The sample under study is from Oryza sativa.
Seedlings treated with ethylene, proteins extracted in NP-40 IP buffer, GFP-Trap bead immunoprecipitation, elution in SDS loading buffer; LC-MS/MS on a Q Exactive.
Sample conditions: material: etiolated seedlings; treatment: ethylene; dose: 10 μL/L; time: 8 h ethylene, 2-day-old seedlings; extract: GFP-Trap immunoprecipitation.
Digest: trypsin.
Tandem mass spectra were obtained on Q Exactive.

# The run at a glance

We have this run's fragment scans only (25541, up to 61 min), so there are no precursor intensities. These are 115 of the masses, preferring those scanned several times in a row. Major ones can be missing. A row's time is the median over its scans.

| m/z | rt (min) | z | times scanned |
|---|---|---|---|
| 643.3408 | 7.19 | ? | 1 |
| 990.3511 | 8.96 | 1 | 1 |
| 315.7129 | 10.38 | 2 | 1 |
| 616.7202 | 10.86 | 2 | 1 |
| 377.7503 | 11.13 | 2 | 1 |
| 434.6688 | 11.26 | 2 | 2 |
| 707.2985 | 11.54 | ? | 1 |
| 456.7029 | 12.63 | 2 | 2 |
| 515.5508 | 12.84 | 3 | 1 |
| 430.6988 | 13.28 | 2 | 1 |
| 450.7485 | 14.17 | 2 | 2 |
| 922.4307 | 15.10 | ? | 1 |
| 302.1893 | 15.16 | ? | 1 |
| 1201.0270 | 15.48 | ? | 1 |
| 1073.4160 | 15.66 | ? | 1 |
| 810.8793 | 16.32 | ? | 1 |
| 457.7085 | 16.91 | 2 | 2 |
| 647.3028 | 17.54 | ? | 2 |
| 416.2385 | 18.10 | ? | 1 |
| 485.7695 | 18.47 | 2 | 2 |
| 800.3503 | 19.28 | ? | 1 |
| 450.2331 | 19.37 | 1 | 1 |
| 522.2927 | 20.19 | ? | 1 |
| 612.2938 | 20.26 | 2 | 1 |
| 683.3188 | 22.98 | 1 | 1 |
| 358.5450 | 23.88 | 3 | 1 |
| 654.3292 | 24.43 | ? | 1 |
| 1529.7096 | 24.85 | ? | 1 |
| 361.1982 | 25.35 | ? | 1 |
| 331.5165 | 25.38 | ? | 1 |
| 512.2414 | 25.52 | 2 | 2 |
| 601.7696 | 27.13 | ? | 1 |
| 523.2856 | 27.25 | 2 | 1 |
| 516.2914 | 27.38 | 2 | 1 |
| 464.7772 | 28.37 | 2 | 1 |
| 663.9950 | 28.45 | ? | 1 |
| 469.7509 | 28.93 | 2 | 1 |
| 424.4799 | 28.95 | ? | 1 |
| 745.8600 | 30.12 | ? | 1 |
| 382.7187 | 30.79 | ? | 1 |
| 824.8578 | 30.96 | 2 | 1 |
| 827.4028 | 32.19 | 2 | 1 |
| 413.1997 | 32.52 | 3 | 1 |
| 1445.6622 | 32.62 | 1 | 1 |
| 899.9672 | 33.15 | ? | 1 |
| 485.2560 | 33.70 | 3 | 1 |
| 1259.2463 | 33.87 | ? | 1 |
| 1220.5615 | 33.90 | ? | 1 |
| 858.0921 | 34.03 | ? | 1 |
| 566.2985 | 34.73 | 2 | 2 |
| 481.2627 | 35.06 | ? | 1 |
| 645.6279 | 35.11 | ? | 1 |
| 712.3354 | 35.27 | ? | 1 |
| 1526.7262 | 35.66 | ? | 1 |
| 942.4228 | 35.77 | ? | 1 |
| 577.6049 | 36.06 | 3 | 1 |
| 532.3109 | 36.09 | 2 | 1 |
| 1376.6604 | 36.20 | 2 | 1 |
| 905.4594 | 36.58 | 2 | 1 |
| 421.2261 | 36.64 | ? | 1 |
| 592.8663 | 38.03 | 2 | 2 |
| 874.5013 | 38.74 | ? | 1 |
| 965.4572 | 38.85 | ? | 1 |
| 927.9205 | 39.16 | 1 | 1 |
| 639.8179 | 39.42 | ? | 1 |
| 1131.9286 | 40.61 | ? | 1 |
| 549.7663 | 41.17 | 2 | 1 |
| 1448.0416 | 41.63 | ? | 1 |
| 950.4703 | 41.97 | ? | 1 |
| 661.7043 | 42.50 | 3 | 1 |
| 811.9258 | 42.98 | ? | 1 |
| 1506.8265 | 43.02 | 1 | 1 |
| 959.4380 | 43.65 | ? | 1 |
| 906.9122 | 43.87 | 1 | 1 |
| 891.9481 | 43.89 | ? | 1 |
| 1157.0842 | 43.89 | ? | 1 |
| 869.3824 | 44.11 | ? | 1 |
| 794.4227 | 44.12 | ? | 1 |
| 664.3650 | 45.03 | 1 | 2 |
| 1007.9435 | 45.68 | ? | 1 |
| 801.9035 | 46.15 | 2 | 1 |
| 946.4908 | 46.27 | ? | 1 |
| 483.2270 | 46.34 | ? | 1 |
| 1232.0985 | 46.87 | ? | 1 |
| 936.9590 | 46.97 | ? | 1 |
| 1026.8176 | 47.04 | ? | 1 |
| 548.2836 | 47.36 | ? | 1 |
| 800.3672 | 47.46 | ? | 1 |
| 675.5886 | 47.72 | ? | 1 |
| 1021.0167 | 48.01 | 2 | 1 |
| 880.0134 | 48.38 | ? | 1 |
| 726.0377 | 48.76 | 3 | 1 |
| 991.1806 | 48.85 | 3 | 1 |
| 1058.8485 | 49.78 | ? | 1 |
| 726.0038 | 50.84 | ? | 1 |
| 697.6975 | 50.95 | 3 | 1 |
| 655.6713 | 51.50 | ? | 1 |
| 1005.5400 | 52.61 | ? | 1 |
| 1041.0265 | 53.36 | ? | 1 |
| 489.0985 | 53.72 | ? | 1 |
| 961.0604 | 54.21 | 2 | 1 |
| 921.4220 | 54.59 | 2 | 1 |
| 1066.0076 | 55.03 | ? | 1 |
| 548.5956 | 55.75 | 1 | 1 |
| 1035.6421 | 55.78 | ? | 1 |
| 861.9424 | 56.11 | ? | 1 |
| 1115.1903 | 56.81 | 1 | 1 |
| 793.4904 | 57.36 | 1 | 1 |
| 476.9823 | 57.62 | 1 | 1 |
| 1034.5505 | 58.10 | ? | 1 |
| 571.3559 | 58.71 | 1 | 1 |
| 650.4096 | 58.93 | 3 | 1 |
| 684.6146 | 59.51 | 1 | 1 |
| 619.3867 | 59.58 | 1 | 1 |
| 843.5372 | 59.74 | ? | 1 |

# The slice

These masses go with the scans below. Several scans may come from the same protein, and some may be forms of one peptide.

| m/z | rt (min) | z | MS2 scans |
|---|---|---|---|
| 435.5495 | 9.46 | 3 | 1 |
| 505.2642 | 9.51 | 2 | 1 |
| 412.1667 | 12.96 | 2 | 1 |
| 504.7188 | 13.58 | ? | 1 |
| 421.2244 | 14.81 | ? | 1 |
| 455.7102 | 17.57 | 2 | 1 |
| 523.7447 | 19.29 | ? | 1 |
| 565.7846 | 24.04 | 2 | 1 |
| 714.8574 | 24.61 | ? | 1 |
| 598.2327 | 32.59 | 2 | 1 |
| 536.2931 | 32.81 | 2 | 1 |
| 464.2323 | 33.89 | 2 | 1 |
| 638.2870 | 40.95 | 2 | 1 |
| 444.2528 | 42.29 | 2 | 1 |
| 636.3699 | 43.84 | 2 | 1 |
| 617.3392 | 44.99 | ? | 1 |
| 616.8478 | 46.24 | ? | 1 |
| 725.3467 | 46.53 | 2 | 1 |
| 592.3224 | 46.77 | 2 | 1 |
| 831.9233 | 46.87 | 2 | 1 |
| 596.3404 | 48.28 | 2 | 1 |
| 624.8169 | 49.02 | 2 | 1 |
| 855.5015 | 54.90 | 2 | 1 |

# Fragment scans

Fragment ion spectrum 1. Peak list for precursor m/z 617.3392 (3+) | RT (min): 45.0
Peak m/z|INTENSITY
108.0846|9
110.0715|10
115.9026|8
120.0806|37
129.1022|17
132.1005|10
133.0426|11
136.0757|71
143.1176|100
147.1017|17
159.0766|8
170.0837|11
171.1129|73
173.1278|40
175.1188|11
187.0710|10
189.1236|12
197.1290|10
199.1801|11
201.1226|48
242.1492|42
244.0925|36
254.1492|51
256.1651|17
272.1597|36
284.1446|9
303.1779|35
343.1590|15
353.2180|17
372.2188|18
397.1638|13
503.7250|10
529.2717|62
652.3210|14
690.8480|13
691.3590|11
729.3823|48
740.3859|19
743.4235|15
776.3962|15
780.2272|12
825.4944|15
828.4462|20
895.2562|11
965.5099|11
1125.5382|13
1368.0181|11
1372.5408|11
Matched peaks: imm(H) at 110.0715, imm(C(cam)) at 133.0426, a2 at 143.1176, b2 at 171.1129, int. TV-CO at 173.1278, y1 at 175.1188, int. TV at 201.1226, b3-H2O at 254.1492, int. VVG at 256.1651, b3 at 272.1597, y2 at 303.1779, b4-H2O at 353.2180, int. VC(cam)H at 397.1638, y4 at 529.2717, y12++ at 690.8480, y6 at 729.3823, y13++ at 740.3859, y7 at 828.4462, y8 at 965.5099, y9 at 1125.5382
Rank 1: GITVVGVVC(cam)HVSIPEQR (very high, 99%)
From: Os09g0133200 protein (Os09g0133200, Q6K447)

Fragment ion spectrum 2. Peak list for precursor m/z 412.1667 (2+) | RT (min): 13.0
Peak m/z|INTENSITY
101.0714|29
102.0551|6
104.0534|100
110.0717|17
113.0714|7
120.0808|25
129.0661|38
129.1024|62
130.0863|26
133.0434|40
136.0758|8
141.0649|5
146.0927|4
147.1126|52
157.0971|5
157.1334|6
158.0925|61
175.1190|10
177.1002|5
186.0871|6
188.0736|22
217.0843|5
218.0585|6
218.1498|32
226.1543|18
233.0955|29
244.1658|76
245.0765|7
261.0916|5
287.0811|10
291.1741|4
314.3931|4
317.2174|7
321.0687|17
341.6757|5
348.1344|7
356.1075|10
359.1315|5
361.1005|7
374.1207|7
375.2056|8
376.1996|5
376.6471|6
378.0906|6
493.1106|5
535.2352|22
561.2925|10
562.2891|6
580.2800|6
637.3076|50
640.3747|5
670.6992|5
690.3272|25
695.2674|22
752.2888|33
Matched peaks: a2 at 101.0714, imm(M) at 104.0534, b2 at 129.0661, y1-H2O at 129.1024, y1-NH3 at 130.0863, imm(C(cam)) at 133.0434, y1 at 147.1126, int. GC(cam) at 218.0585, y2-H2O at 226.1543, y2 at 244.1658, int. C(cam)C(cam) at 321.0687, y5++ at 348.1344, y3 at 375.2056, y6++ at 376.6471, int. GC(cam)C(cam) at 378.0906, y4 at 535.2352, y5 at 695.2674, y6 at 752.2888
Rank 1: AGC(cam)C(cam)MPK (very high, 99%)
From: RNase S-like protein (P0569E11.41-1, A3C109)

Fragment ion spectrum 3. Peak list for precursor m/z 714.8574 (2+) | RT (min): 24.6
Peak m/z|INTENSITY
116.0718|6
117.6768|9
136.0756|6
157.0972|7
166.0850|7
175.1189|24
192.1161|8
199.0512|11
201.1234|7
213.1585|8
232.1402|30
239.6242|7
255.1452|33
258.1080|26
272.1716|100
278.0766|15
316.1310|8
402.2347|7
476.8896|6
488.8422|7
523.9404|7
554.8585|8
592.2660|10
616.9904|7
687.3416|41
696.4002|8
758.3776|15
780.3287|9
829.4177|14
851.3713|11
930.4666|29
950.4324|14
Matched peaks: y1 at 175.1189, y2 at 232.1402, b3 at 258.1080, y7 at 687.3416, y8 at 758.3776, y9 at 829.4177, y10 at 930.4666
Rank 1: AADLQTAAPGSVDGR (very high, 99%)
From: Os11g0615200 protein (Os11g0615200, A0A8J8XM54)

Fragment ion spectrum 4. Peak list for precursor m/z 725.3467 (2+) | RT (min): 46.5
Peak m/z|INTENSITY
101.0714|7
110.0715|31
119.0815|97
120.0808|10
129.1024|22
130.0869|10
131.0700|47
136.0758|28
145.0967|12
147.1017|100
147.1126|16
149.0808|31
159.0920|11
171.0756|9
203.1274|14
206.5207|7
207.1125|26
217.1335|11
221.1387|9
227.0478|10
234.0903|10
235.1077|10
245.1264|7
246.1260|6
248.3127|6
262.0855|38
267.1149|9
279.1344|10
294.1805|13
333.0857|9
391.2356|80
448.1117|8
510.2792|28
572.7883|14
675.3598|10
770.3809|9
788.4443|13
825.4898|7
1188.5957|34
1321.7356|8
Matched peaks: imm(H) at 110.0715, imm(F) at 120.0808, y1-H2O at 129.1024, y1-NH3 at 130.0869, y1 at 147.1126, a2 at 234.0903, b2 at 262.0855, y2 at 294.1805, int. C(cam)GD at 333.0857, y3 at 391.2356, int. C(cam)GDD at 448.1117, y4-H2O at 510.2792, y5 at 675.3598, y6 at 788.4443, y10 at 1188.5957
Rank 1: TC(cam)GDDILFHPFK (very high, 99%)
From: RNase S-like protein (P0569E11.41-1, A3C109)

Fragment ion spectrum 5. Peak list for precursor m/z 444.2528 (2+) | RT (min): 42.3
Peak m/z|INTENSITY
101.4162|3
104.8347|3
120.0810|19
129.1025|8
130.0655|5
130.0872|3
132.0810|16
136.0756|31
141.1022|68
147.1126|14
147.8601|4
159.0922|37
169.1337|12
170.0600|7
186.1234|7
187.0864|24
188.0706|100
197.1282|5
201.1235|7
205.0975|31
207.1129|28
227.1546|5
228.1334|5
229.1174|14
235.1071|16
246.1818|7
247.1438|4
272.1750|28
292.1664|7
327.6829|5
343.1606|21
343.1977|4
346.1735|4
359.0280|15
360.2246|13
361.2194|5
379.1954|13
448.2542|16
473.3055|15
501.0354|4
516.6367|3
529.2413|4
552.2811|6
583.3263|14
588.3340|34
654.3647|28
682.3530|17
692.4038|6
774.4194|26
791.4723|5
Matched peaks: y1-H2O at 129.1025, y1-NH3 at 130.0872, y1 at 147.1126, imm(W) at 159.0922, y2 at 246.1818, a2 at 272.1750, int. DIN at 343.1606, y3-NH3 at 343.1977, y3 at 360.2246, y6-NH3++ at 379.1954, y4 at 473.3055, int. WDIN at 529.2413, y5 at 588.3340, y6 at 774.4194
Rank 1: LWDINVK (high, 95%)
From: Os09g0133200 protein (Os09g0133200, Q6K447)

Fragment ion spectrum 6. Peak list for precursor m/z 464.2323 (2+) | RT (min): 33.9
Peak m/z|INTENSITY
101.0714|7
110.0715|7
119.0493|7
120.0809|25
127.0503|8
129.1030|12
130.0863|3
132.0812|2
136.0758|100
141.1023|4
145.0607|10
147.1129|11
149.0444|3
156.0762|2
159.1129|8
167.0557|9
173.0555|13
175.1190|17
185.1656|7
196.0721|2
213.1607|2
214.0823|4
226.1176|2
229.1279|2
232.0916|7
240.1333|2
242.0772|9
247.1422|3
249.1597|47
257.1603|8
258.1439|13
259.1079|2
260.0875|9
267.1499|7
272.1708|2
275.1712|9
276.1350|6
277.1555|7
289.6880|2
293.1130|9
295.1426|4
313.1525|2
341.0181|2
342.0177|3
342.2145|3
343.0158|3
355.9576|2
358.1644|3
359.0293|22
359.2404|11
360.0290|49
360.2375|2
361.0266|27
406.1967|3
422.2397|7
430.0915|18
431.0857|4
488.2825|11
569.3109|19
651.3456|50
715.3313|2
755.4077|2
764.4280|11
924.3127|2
Matched peaks: imm(Q) at 101.0714, imm(F) at 120.0809, y1-H2O at 129.1030, y1-NH3 at 130.0863, a2 at 145.0607, y1 at 147.1129, b2 at 173.0555, a3 at 232.0916, b3-H2O at 242.0772, y2-H2O at 257.1603, y2-NH3 at 258.1439, b3 at 260.0875, y2 at 275.1712, y3 at 422.2397, y4 at 569.3109, y5-NH3 at 651.3456, y6 at 755.4077
Rank 1: DGSVFFQK (very high, 99%)
From: 26S proteasome regulatory particle non-ATPase subunit12 (Os07g0435100, B9FWY1)

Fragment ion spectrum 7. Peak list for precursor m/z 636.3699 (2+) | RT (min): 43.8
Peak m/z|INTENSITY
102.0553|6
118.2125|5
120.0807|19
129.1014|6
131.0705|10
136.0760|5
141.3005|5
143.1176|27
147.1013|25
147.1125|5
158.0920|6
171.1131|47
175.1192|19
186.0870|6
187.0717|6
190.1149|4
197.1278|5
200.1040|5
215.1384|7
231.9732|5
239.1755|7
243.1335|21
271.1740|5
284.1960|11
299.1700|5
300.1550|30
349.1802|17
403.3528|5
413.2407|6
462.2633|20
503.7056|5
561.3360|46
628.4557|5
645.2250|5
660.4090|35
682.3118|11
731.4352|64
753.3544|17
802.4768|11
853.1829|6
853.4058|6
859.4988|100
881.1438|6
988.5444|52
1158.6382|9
Matched peaks: imm(E) at 102.0553, a2 at 143.1176, y1-NH3 at 158.0920, b2 at 171.1131, y1 at 175.1192, int. EG at 187.0717, int. GAA at 200.1040, int. LE-CO at 215.1384, int. LE at 243.1335, b3 at 284.1960, int. GAAV at 299.1700, int. GLE at 300.1550, y3 at 349.1802, b4 at 413.2407, y4 at 462.2633, y5 at 561.3360, y6 at 660.4090, y7 at 731.4352, y8 at 802.4768, y9 at 859.4988, y10 at 988.5444, y12 at 1158.6382
Rank 1: LGLEGAAVVISSR (very high, 99%)
From: Os09g0133200 protein (Os09g0133200, Q6K447)

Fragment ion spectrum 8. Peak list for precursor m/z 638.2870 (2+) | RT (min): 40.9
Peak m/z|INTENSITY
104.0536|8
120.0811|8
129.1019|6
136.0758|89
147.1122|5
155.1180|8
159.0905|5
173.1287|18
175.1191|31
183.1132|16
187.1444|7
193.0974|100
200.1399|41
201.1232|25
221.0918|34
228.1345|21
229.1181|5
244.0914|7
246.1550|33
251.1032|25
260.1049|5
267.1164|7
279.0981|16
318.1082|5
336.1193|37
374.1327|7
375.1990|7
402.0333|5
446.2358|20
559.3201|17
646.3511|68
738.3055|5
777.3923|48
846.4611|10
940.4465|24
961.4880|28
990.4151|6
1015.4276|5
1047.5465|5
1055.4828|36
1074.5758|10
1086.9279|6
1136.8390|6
Matched peaks: imm(M) at 104.0536, imm(Y) at 136.0758, int. SI-CO at 173.1287, y1 at 175.1191, int. SI-H2O at 183.1132, a2 at 193.0974, int. SI at 201.1232, b2 at 221.0918, y2 at 246.1550, int. YD-CO at 251.1032, int. YD at 279.0981, b3-H2O at 318.1082, b3 at 336.1193, y3 at 375.1990, y4 at 446.2358, y5 at 559.3201, y6 at 646.3511, y7 at 777.3923, y9 at 1055.4828
Rank 1: GYDYMSIAEAR (very high, 99%)
From: 26S proteasome regulatory particle non-ATPase subunit12 (Os07g0435100, B9FWY1)

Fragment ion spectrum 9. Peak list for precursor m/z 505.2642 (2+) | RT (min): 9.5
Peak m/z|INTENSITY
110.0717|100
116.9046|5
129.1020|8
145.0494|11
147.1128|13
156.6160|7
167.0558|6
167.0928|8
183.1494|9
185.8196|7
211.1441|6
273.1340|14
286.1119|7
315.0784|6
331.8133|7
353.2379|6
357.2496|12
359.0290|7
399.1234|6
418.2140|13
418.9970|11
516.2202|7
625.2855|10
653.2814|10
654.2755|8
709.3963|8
Matched peaks: imm(H) at 110.0717, y1-H2O at 129.1020, y1 at 147.1128, int. PI-CO at 183.1494, int. PI at 211.1441, a2 at 273.1340, y3 at 357.2496, b4 at 516.2202, a5 at 625.2855, b5 at 653.2814, y6 at 709.3963
Rank 1: HYSQHPIK (high, 90%)
From: Os07g0523700 protein (Os07g0523700, C7J514)

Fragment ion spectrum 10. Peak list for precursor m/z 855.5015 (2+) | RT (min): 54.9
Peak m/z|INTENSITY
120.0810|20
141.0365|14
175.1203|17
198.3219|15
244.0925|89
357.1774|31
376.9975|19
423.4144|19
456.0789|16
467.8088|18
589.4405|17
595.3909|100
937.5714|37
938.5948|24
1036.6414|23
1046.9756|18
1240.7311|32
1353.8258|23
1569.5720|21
Matched peaks: imm(F) at 120.0810, y1 at 175.1203, b2 at 244.0925, b3 at 357.1774, y5 at 595.3909, y8 at 937.5714, y9 at 1036.6414, y11 at 1240.7311, y12 at 1353.8258
Rank 1: ENILGFVTQLPPLLR (very high, 99%)
From: Importin N-terminal domain-containing protein (OsJ_14311, B9FEH2)

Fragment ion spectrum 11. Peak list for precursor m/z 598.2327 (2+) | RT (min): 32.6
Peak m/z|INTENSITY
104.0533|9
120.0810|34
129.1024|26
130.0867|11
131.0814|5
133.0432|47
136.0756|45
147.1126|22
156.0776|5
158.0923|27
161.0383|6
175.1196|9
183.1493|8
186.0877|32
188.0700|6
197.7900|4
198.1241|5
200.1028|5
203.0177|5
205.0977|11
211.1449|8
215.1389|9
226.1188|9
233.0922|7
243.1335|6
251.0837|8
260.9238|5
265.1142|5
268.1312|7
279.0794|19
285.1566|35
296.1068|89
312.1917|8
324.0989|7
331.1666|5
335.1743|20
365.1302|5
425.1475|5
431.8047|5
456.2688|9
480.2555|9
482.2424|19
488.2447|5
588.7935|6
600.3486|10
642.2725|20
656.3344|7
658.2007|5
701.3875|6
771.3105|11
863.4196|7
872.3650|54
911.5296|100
Matched peaks: imm(M) at 104.0533, imm(F) at 120.0810, y1-H2O at 129.1024, y1-NH3 at 130.0867, a1 at 133.0432, imm(Y) at 136.0756, y1 at 147.1126, int. FG at 205.0977, a2 at 296.1068, b2 at 324.0989, y3 at 335.1743, int. C(cam)FG at 365.1302, b3 at 425.1475, y4 at 482.2424, y5 at 642.2725, y6 at 771.3105, y7 at 872.3650
Rank 1: C(cam)YTEC(cam)FGMK (very high, 99%)
From: Lactoylglutathione lyase (GLYI-11, Q948T6)

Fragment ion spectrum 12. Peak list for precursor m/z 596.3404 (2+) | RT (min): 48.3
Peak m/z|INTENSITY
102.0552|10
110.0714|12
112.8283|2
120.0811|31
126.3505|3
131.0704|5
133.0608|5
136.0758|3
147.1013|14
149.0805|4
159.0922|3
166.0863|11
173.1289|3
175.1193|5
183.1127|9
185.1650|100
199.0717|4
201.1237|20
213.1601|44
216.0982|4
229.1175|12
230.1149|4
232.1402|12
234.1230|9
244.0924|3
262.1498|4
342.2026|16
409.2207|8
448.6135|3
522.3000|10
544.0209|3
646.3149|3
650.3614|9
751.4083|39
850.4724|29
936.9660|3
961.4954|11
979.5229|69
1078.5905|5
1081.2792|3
Matched peaks: imm(E) at 102.0552, imm(F) at 120.0811, int. VT-CO at 173.1289, y1 at 175.1193, int. VT-H2O at 183.1127, a2 at 185.1650, int. VT at 201.1237, b2 at 213.1601, int. VE at 229.1175, int. TQ at 230.1149, y2 at 262.1498, b3 at 342.2026, y3 at 409.2207, y4 at 522.3000, y5 at 650.3614, y6 at 751.4083, y7 at 850.4724, y8 at 979.5229, y9 at 1078.5905
Rank 1: LVEVTQLFSR (very high, 99%)
From: 26S proteasome regulatory particle non-ATPase subunit12 (Os07g0435100, B9FWY1)

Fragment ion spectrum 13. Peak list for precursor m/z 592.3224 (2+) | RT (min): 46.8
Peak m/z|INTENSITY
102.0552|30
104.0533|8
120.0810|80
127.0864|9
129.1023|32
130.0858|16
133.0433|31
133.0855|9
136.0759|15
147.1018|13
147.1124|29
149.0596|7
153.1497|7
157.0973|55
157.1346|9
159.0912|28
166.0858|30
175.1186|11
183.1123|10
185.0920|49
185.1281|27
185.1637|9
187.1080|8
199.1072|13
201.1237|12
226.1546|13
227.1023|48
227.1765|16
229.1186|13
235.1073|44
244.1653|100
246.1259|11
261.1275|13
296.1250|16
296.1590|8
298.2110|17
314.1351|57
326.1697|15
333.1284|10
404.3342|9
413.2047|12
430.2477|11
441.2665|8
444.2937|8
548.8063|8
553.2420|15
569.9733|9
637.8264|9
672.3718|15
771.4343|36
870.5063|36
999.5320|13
Matched peaks: imm(E) at 102.0552, y1-H2O at 129.1023, y1-NH3 at 130.0858, y1 at 147.1124, a2 at 157.0973, imm(W) at 159.0912, b2 at 185.0920, int. PE-CO at 199.1072, int. EV-CO at 201.1237, y2-H2O at 226.1546, int. PE at 227.1023, int. EV at 229.1186, y2 at 244.1653, b3-H2O at 296.1250, b3 at 314.1351, int. PEV at 326.1697, b4 at 413.2047, y3 at 430.2477, y9++ at 548.8063, y5 at 672.3718, y6 at 771.4343, y7 at 870.5063
Rank 1: SPEVVLEWPK (very high, 99%)
From: Lactoylglutathione lyase (GLYI-11, Q948T6)

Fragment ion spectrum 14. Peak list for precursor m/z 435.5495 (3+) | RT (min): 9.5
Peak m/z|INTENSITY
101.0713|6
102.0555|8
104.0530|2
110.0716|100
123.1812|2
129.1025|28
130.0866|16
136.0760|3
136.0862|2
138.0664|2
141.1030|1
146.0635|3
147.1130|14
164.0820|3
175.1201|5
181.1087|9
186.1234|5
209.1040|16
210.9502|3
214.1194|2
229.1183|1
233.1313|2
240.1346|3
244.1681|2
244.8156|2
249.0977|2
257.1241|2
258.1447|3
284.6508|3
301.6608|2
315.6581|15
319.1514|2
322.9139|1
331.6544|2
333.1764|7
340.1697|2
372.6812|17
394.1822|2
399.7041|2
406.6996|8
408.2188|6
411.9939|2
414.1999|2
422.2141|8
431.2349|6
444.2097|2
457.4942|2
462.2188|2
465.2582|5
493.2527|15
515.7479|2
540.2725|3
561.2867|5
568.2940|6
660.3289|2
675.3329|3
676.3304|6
Matched peaks: imm(Q) at 101.0713, imm(E) at 102.0555, imm(H) at 110.0716, y1-H2O at 129.1025, y1-NH3 at 130.0866, y1 at 147.1130, a2 at 181.1087, int. NV-CO at 186.1234, b2 at 209.1040, int. NV at 214.1194, int. VE at 229.1183, int. AQG at 257.1241, y2-H2O at 258.1447, b6++ at 315.6581, b3-H2O at 319.1514, y3 at 333.1764, b7++ at 372.6812, b4 at 394.1822, y7++ at 406.6996, b8++ at 422.2141, y4-H2O at 444.2097, y4 at 462.2188, a5 at 465.2582, b5 at 493.2527, y5 at 561.2867, y6 at 675.3329
Rank 1: HAQGVHNVEGEK (very high, 99%)
From: Phosphoglycerate mutase-like protein 1 (OsJ_13496, B9FD02)

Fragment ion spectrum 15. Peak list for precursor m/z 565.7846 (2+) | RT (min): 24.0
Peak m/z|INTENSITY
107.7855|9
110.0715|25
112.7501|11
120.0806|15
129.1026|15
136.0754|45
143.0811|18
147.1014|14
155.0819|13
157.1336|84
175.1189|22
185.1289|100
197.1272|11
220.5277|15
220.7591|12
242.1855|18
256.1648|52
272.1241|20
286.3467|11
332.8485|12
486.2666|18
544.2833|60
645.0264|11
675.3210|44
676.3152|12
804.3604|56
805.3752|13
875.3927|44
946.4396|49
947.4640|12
Matched peaks: int. AA at 143.0811, int. GP at 155.0819, a2 at 157.1336, y1 at 175.1189, b2 at 185.1289, b3 at 256.1648, int. AAE at 272.1241, y5 at 544.2833, y6 at 675.3210, y7 at 804.3604, y8 at 875.3927, y9 at 946.4396
Rank 1: ALAAEMGPNTR (very high, 99%)
From: Os09g0133200 protein (Os09g0133200, Q6K447)

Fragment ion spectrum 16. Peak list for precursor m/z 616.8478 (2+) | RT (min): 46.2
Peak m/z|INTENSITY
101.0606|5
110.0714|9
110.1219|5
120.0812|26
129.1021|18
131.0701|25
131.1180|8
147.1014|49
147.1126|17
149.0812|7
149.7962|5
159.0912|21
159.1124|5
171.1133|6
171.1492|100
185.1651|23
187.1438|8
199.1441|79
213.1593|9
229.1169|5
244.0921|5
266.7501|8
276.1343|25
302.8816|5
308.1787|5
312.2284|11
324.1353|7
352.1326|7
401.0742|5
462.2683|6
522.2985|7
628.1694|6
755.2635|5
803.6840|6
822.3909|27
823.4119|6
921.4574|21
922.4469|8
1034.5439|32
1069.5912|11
Matched peaks: imm(F) at 120.0812, y1-H2O at 129.1021, y1 at 147.1126, a2 at 171.1492, int. VL-CO at 185.1651, b2 at 199.1441, int. VL at 213.1593, b3 at 312.2284, y4 at 522.2985, y7 at 822.3909, y8 at 921.4574, y9 at 1034.5439
Rank 1: VVLVDNADFLK (very high, 99%)
From: Lactoylglutathione lyase (GLYI-11, Q948T6)

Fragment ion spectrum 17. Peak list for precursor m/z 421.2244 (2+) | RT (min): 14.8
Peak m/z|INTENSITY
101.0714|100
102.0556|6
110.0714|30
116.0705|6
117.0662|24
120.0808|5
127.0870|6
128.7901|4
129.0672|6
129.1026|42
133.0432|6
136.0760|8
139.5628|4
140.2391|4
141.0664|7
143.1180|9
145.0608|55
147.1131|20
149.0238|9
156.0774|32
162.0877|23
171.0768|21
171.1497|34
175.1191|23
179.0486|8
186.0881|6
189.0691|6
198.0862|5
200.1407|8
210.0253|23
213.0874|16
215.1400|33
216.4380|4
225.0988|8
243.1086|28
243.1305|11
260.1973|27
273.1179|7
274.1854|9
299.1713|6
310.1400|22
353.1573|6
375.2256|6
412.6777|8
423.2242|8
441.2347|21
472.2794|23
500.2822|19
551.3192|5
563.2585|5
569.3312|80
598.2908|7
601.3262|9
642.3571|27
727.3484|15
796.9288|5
Matched peaks: imm(Q) at 101.0714, a2 at 117.0662, y1-H2O at 129.1026, b2 at 145.0608, y1 at 147.1131, y2 at 260.1973, b3 at 273.1179, int. PPD at 310.1400, y3 at 375.2256, int. PPDL at 423.2242, y4 at 472.2794, y5-H2O at 551.3192, y5 at 569.3312
Rank 1: SGQPPDLK (very high, 99%)
From: Small nuclear ribonucleoprotein G (OsJ_25073, A0A8J8XSF2)

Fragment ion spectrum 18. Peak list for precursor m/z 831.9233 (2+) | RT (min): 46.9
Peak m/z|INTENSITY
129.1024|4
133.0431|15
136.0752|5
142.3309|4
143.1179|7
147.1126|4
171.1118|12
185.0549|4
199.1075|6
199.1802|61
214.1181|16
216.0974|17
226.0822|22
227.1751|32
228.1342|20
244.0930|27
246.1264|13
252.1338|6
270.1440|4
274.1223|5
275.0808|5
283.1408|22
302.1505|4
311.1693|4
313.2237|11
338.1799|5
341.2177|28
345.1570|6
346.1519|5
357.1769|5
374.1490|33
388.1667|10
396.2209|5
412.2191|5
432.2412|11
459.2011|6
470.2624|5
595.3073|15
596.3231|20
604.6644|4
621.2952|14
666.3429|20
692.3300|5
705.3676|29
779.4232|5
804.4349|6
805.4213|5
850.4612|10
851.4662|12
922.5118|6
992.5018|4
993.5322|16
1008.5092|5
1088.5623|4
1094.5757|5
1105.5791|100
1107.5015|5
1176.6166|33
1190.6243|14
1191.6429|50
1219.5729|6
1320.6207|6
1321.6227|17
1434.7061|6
Matched peaks: imm(C(cam)) at 133.0431, b2 at 214.1181, int. PGF at 302.1505, int. C(cam)IA at 345.1570, a3 at 346.1519, b3 at 374.1490, int. NC(cam)I at 388.1667, int. VPTN at 412.2191, int. NC(cam)IA at 459.2011, y6 at 705.3676, y7 at 804.4349, y10 at 1105.5791, y11 at 1176.6166
Rank 1: VNC(cam)IAPGFVPTNFAR (very high, 99%)
From: Os09g0133200 protein (Os09g0133200, Q6K447)

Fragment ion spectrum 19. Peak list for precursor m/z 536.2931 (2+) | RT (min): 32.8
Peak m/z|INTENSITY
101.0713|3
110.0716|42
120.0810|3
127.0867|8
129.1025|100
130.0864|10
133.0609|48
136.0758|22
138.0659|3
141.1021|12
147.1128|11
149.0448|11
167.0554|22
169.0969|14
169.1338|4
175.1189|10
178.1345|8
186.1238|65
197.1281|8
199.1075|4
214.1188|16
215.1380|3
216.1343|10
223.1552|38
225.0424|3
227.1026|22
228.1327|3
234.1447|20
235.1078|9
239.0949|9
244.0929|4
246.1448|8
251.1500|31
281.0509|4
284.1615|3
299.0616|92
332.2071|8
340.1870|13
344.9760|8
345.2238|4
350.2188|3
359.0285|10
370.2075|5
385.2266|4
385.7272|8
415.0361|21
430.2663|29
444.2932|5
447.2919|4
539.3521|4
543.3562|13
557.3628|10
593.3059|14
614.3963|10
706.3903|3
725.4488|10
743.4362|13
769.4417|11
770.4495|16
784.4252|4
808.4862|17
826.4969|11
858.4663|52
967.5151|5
Matched peaks: y1 at 175.1189, a2 at 186.1238, b2 at 214.1188, y3 at 345.2238, y4 at 444.2932, y5 at 543.3562, y6 at 614.3963, y7 at 743.4362, y8 at 858.4663
Rank 1: NVDEAVVGLR (very high, 99%)
From: Os09g0133200 protein (Os09g0133200, Q6K447)

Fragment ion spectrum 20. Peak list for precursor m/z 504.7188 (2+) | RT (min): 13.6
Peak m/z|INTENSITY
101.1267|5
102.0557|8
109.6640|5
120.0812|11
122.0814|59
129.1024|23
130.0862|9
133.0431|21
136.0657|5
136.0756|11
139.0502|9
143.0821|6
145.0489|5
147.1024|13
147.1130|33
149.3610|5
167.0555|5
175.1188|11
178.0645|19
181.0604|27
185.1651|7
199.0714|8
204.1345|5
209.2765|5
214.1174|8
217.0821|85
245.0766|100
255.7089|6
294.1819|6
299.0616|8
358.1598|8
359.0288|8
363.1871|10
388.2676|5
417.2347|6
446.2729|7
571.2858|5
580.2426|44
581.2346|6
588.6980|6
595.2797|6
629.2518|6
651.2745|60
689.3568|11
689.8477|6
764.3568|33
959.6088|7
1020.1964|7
Matched peaks: imm(E) at 102.0557, y1-H2O at 129.1024, y1-NH3 at 130.0862, imm(C(cam)) at 133.0431, y1 at 147.1130, a2 at 217.0821, b2 at 245.0766, b3 at 358.1598, y3 at 363.1871, y5 at 580.2426, y6 at 651.2745, y7 at 764.3568
Rank 1: DELAGC(cam)SEK (very high, 99%)
From: 26S proteasome regulatory particle non-ATPase subunit12 (Os07g0435100, B9FWY1)

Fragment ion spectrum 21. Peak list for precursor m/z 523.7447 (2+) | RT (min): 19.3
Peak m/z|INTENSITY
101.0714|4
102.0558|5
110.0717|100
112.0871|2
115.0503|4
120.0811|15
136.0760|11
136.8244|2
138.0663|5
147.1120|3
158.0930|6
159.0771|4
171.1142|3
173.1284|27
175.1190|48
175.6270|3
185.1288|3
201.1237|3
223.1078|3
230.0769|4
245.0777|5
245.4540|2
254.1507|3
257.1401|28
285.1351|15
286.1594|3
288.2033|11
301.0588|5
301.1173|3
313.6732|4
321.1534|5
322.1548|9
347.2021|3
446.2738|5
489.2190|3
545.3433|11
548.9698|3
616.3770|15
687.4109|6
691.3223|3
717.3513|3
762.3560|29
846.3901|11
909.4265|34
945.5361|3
Matched peaks: imm(E) at 102.0558, imm(H) at 110.0717, imm(R-NH3) at 112.0871, imm(F) at 120.0811, y1-NH3 at 158.0930, y1 at 175.1190, a2 at 257.1401, b2 at 285.1351, y2 at 288.2033, y5 at 691.3223, y6 at 762.3560, y7 at 909.4265
Rank 1: HFANC(cam)ELR (very high, 99%)
From: Phosphoglycerate mutase-like protein 1 (OsJ_13496, B9FD02)

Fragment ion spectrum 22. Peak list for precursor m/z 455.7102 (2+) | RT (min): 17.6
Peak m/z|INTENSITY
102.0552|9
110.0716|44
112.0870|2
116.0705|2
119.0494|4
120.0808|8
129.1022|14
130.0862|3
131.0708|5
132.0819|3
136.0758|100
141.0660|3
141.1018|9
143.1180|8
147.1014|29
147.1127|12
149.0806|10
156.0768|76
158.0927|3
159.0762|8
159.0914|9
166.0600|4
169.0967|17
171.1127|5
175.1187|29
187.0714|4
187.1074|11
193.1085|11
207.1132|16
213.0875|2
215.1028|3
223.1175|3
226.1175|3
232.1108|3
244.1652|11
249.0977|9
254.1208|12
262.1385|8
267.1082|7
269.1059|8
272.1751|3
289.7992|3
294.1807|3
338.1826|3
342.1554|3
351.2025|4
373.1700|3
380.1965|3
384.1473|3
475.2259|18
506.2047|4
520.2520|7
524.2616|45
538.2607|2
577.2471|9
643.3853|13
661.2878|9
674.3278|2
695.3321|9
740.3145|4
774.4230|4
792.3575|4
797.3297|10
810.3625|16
Matched peaks: imm(E) at 102.0552, y1-H2O at 129.1022, y1-NH3 at 130.0862, imm(Y) at 136.0758, a2 at 143.1180, y1 at 147.1127, b2 at 171.1127, y2 at 262.1385, y3-H2O at 373.1700, y4 at 506.2047, y5 at 577.2471, y6 at 740.3145, y7 at 797.3297
Rank 1: LGYADEDK (high, 90%)
From: Lactoylglutathione lyase (GLYI-11, Q948T6)

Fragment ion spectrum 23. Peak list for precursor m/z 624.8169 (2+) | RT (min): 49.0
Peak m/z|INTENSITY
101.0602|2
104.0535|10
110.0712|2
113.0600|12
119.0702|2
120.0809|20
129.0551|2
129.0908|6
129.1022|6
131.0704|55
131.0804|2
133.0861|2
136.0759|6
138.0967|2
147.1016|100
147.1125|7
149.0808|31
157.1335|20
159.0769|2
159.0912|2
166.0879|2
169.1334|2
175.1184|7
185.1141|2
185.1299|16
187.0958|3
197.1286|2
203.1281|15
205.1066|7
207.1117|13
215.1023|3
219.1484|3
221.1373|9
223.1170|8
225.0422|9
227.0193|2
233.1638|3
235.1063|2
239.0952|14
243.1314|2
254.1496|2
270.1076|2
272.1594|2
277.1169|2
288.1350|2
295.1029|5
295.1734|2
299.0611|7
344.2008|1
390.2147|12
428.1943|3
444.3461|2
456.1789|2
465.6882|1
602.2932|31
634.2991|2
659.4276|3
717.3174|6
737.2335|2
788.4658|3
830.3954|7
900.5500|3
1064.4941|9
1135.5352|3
Matched peaks: imm(F) at 120.0809, y1-H2O at 129.1022, y1 at 147.1125, a2 at 157.1335, imm(W) at 159.0912, b2 at 185.1299, b3-H2O at 254.1496, int. PDG at 270.1076, b3 at 272.1594, y3 at 390.2147, y5 at 602.2932, y6 at 717.3174, y7 at 830.3954, y9 at 1064.4941, y10 at 1135.5352
Rank 1: IASFLDPDGWK (very high, 99%)
From: Lactoylglutathione lyase (GLYI-11, Q948T6)

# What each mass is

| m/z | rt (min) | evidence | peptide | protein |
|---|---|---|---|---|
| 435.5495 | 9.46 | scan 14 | HAQGVHNVEGEK | Phosphoglycerate mutase-like protein 1 (B9FD02) |
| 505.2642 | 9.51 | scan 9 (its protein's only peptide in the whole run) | HYSQHPIK | Os07g0523700 protein (C7J514) (rests on one peptide) |
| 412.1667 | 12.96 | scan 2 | AGC(cam)C(cam)MPK | RNase S-like protein (A3C109) |
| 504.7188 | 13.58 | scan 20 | DELAGC(cam)SEK | 26S proteasome regulatory particle non-ATPase subunit12 (B9FWY1) |
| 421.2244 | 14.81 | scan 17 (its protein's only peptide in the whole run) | SGQPPDLK | Small nuclear ribonucleoprotein G (A0A8J8XSF2) (rests on one peptide) |
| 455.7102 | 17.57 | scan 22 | LGYADEDK | GLYI-11 |
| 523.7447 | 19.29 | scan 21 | HFANC(cam)ELR | Phosphoglycerate mutase-like protein 1 (B9FD02) |
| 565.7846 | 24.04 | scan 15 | ALAAEMGPNTR | Os09g0133200 protein (Q6K447) |
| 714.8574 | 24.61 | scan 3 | AADLQTAAPGSVDGR | Os11g0615200 protein (A0A8J8XM54) |
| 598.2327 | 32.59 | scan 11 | C(cam)YTEC(cam)FGMK | GLYI-11 |
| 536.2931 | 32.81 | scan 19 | NVDEAVVGLR | Os09g0133200 protein (Q6K447) |
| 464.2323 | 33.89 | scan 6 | DGSVFFQK | 26S proteasome regulatory particle non-ATPase subunit12 (B9FWY1) |
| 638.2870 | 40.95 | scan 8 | GYDYMSIAEAR | 26S proteasome regulatory particle non-ATPase subunit12 (B9FWY1) |
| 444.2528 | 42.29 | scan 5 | LWDINVK | Os09g0133200 protein (Q6K447) |
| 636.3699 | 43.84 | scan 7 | LGLEGAAVVISSR | Os09g0133200 protein (Q6K447) |
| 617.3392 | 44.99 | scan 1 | GITVVGVVC(cam)HVSIPEQR | Os09g0133200 protein (Q6K447) |
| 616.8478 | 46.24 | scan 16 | VVLVDNADFLK | GLYI-11 |
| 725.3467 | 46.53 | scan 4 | TC(cam)GDDILFHPFK | RNase S-like protein (A3C109) |
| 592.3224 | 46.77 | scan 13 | SPEVVLEWPK | GLYI-11 |
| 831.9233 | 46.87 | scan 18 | VNC(cam)IAPGFVPTNFAR | Os09g0133200 protein (Q6K447) |
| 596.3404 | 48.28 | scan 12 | LVEVTQLFSR | 26S proteasome regulatory particle non-ATPase subunit12 (B9FWY1) |
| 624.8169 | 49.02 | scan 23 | IASFLDPDGWK | GLYI-11 |
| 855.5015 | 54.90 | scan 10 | ENILGFVTQLPPLLR | Importin N-terminal domain-containing protein (B9FEH2) |

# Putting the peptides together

- Scans 1, 5, 7, 15, 18 and 19: 6 peptides of Os09g0133200 protein (Os09g0133200, Q6K447). These scans cover residues 30-42, 46-55, 58-74, 115-121 and 171-196 of its 253 residues.
- Scans 2 and 4: 2 peptides of RNase S-like protein (P0569E11.41-1, A3C109). These scans cover residues 49-55 and 220-231 of its 259 residues.
- Scans 6, 8, 12 and 20: 4 peptides of 26S proteasome regulatory particle non-ATPase subunit12 (Os07g0435100, B9FWY1). These scans cover residues 5-14, 185-204 and 230-237 of its 267 residues.
- Scans 11, 13, 16, 22 and 23: 5 peptides of Lactoylglutathione lyase (GLYI-11, Q948T6). These scans cover residues 10-19, 41-49, 197-204 and 267-288 of its 291 residues.
- Scans 14 and 21: 2 peptides of Phosphoglycerate mutase-like protein 1 (OsJ_13496, B9FD02). These scans cover residues 79-90 and 263-270 of its 305 residues.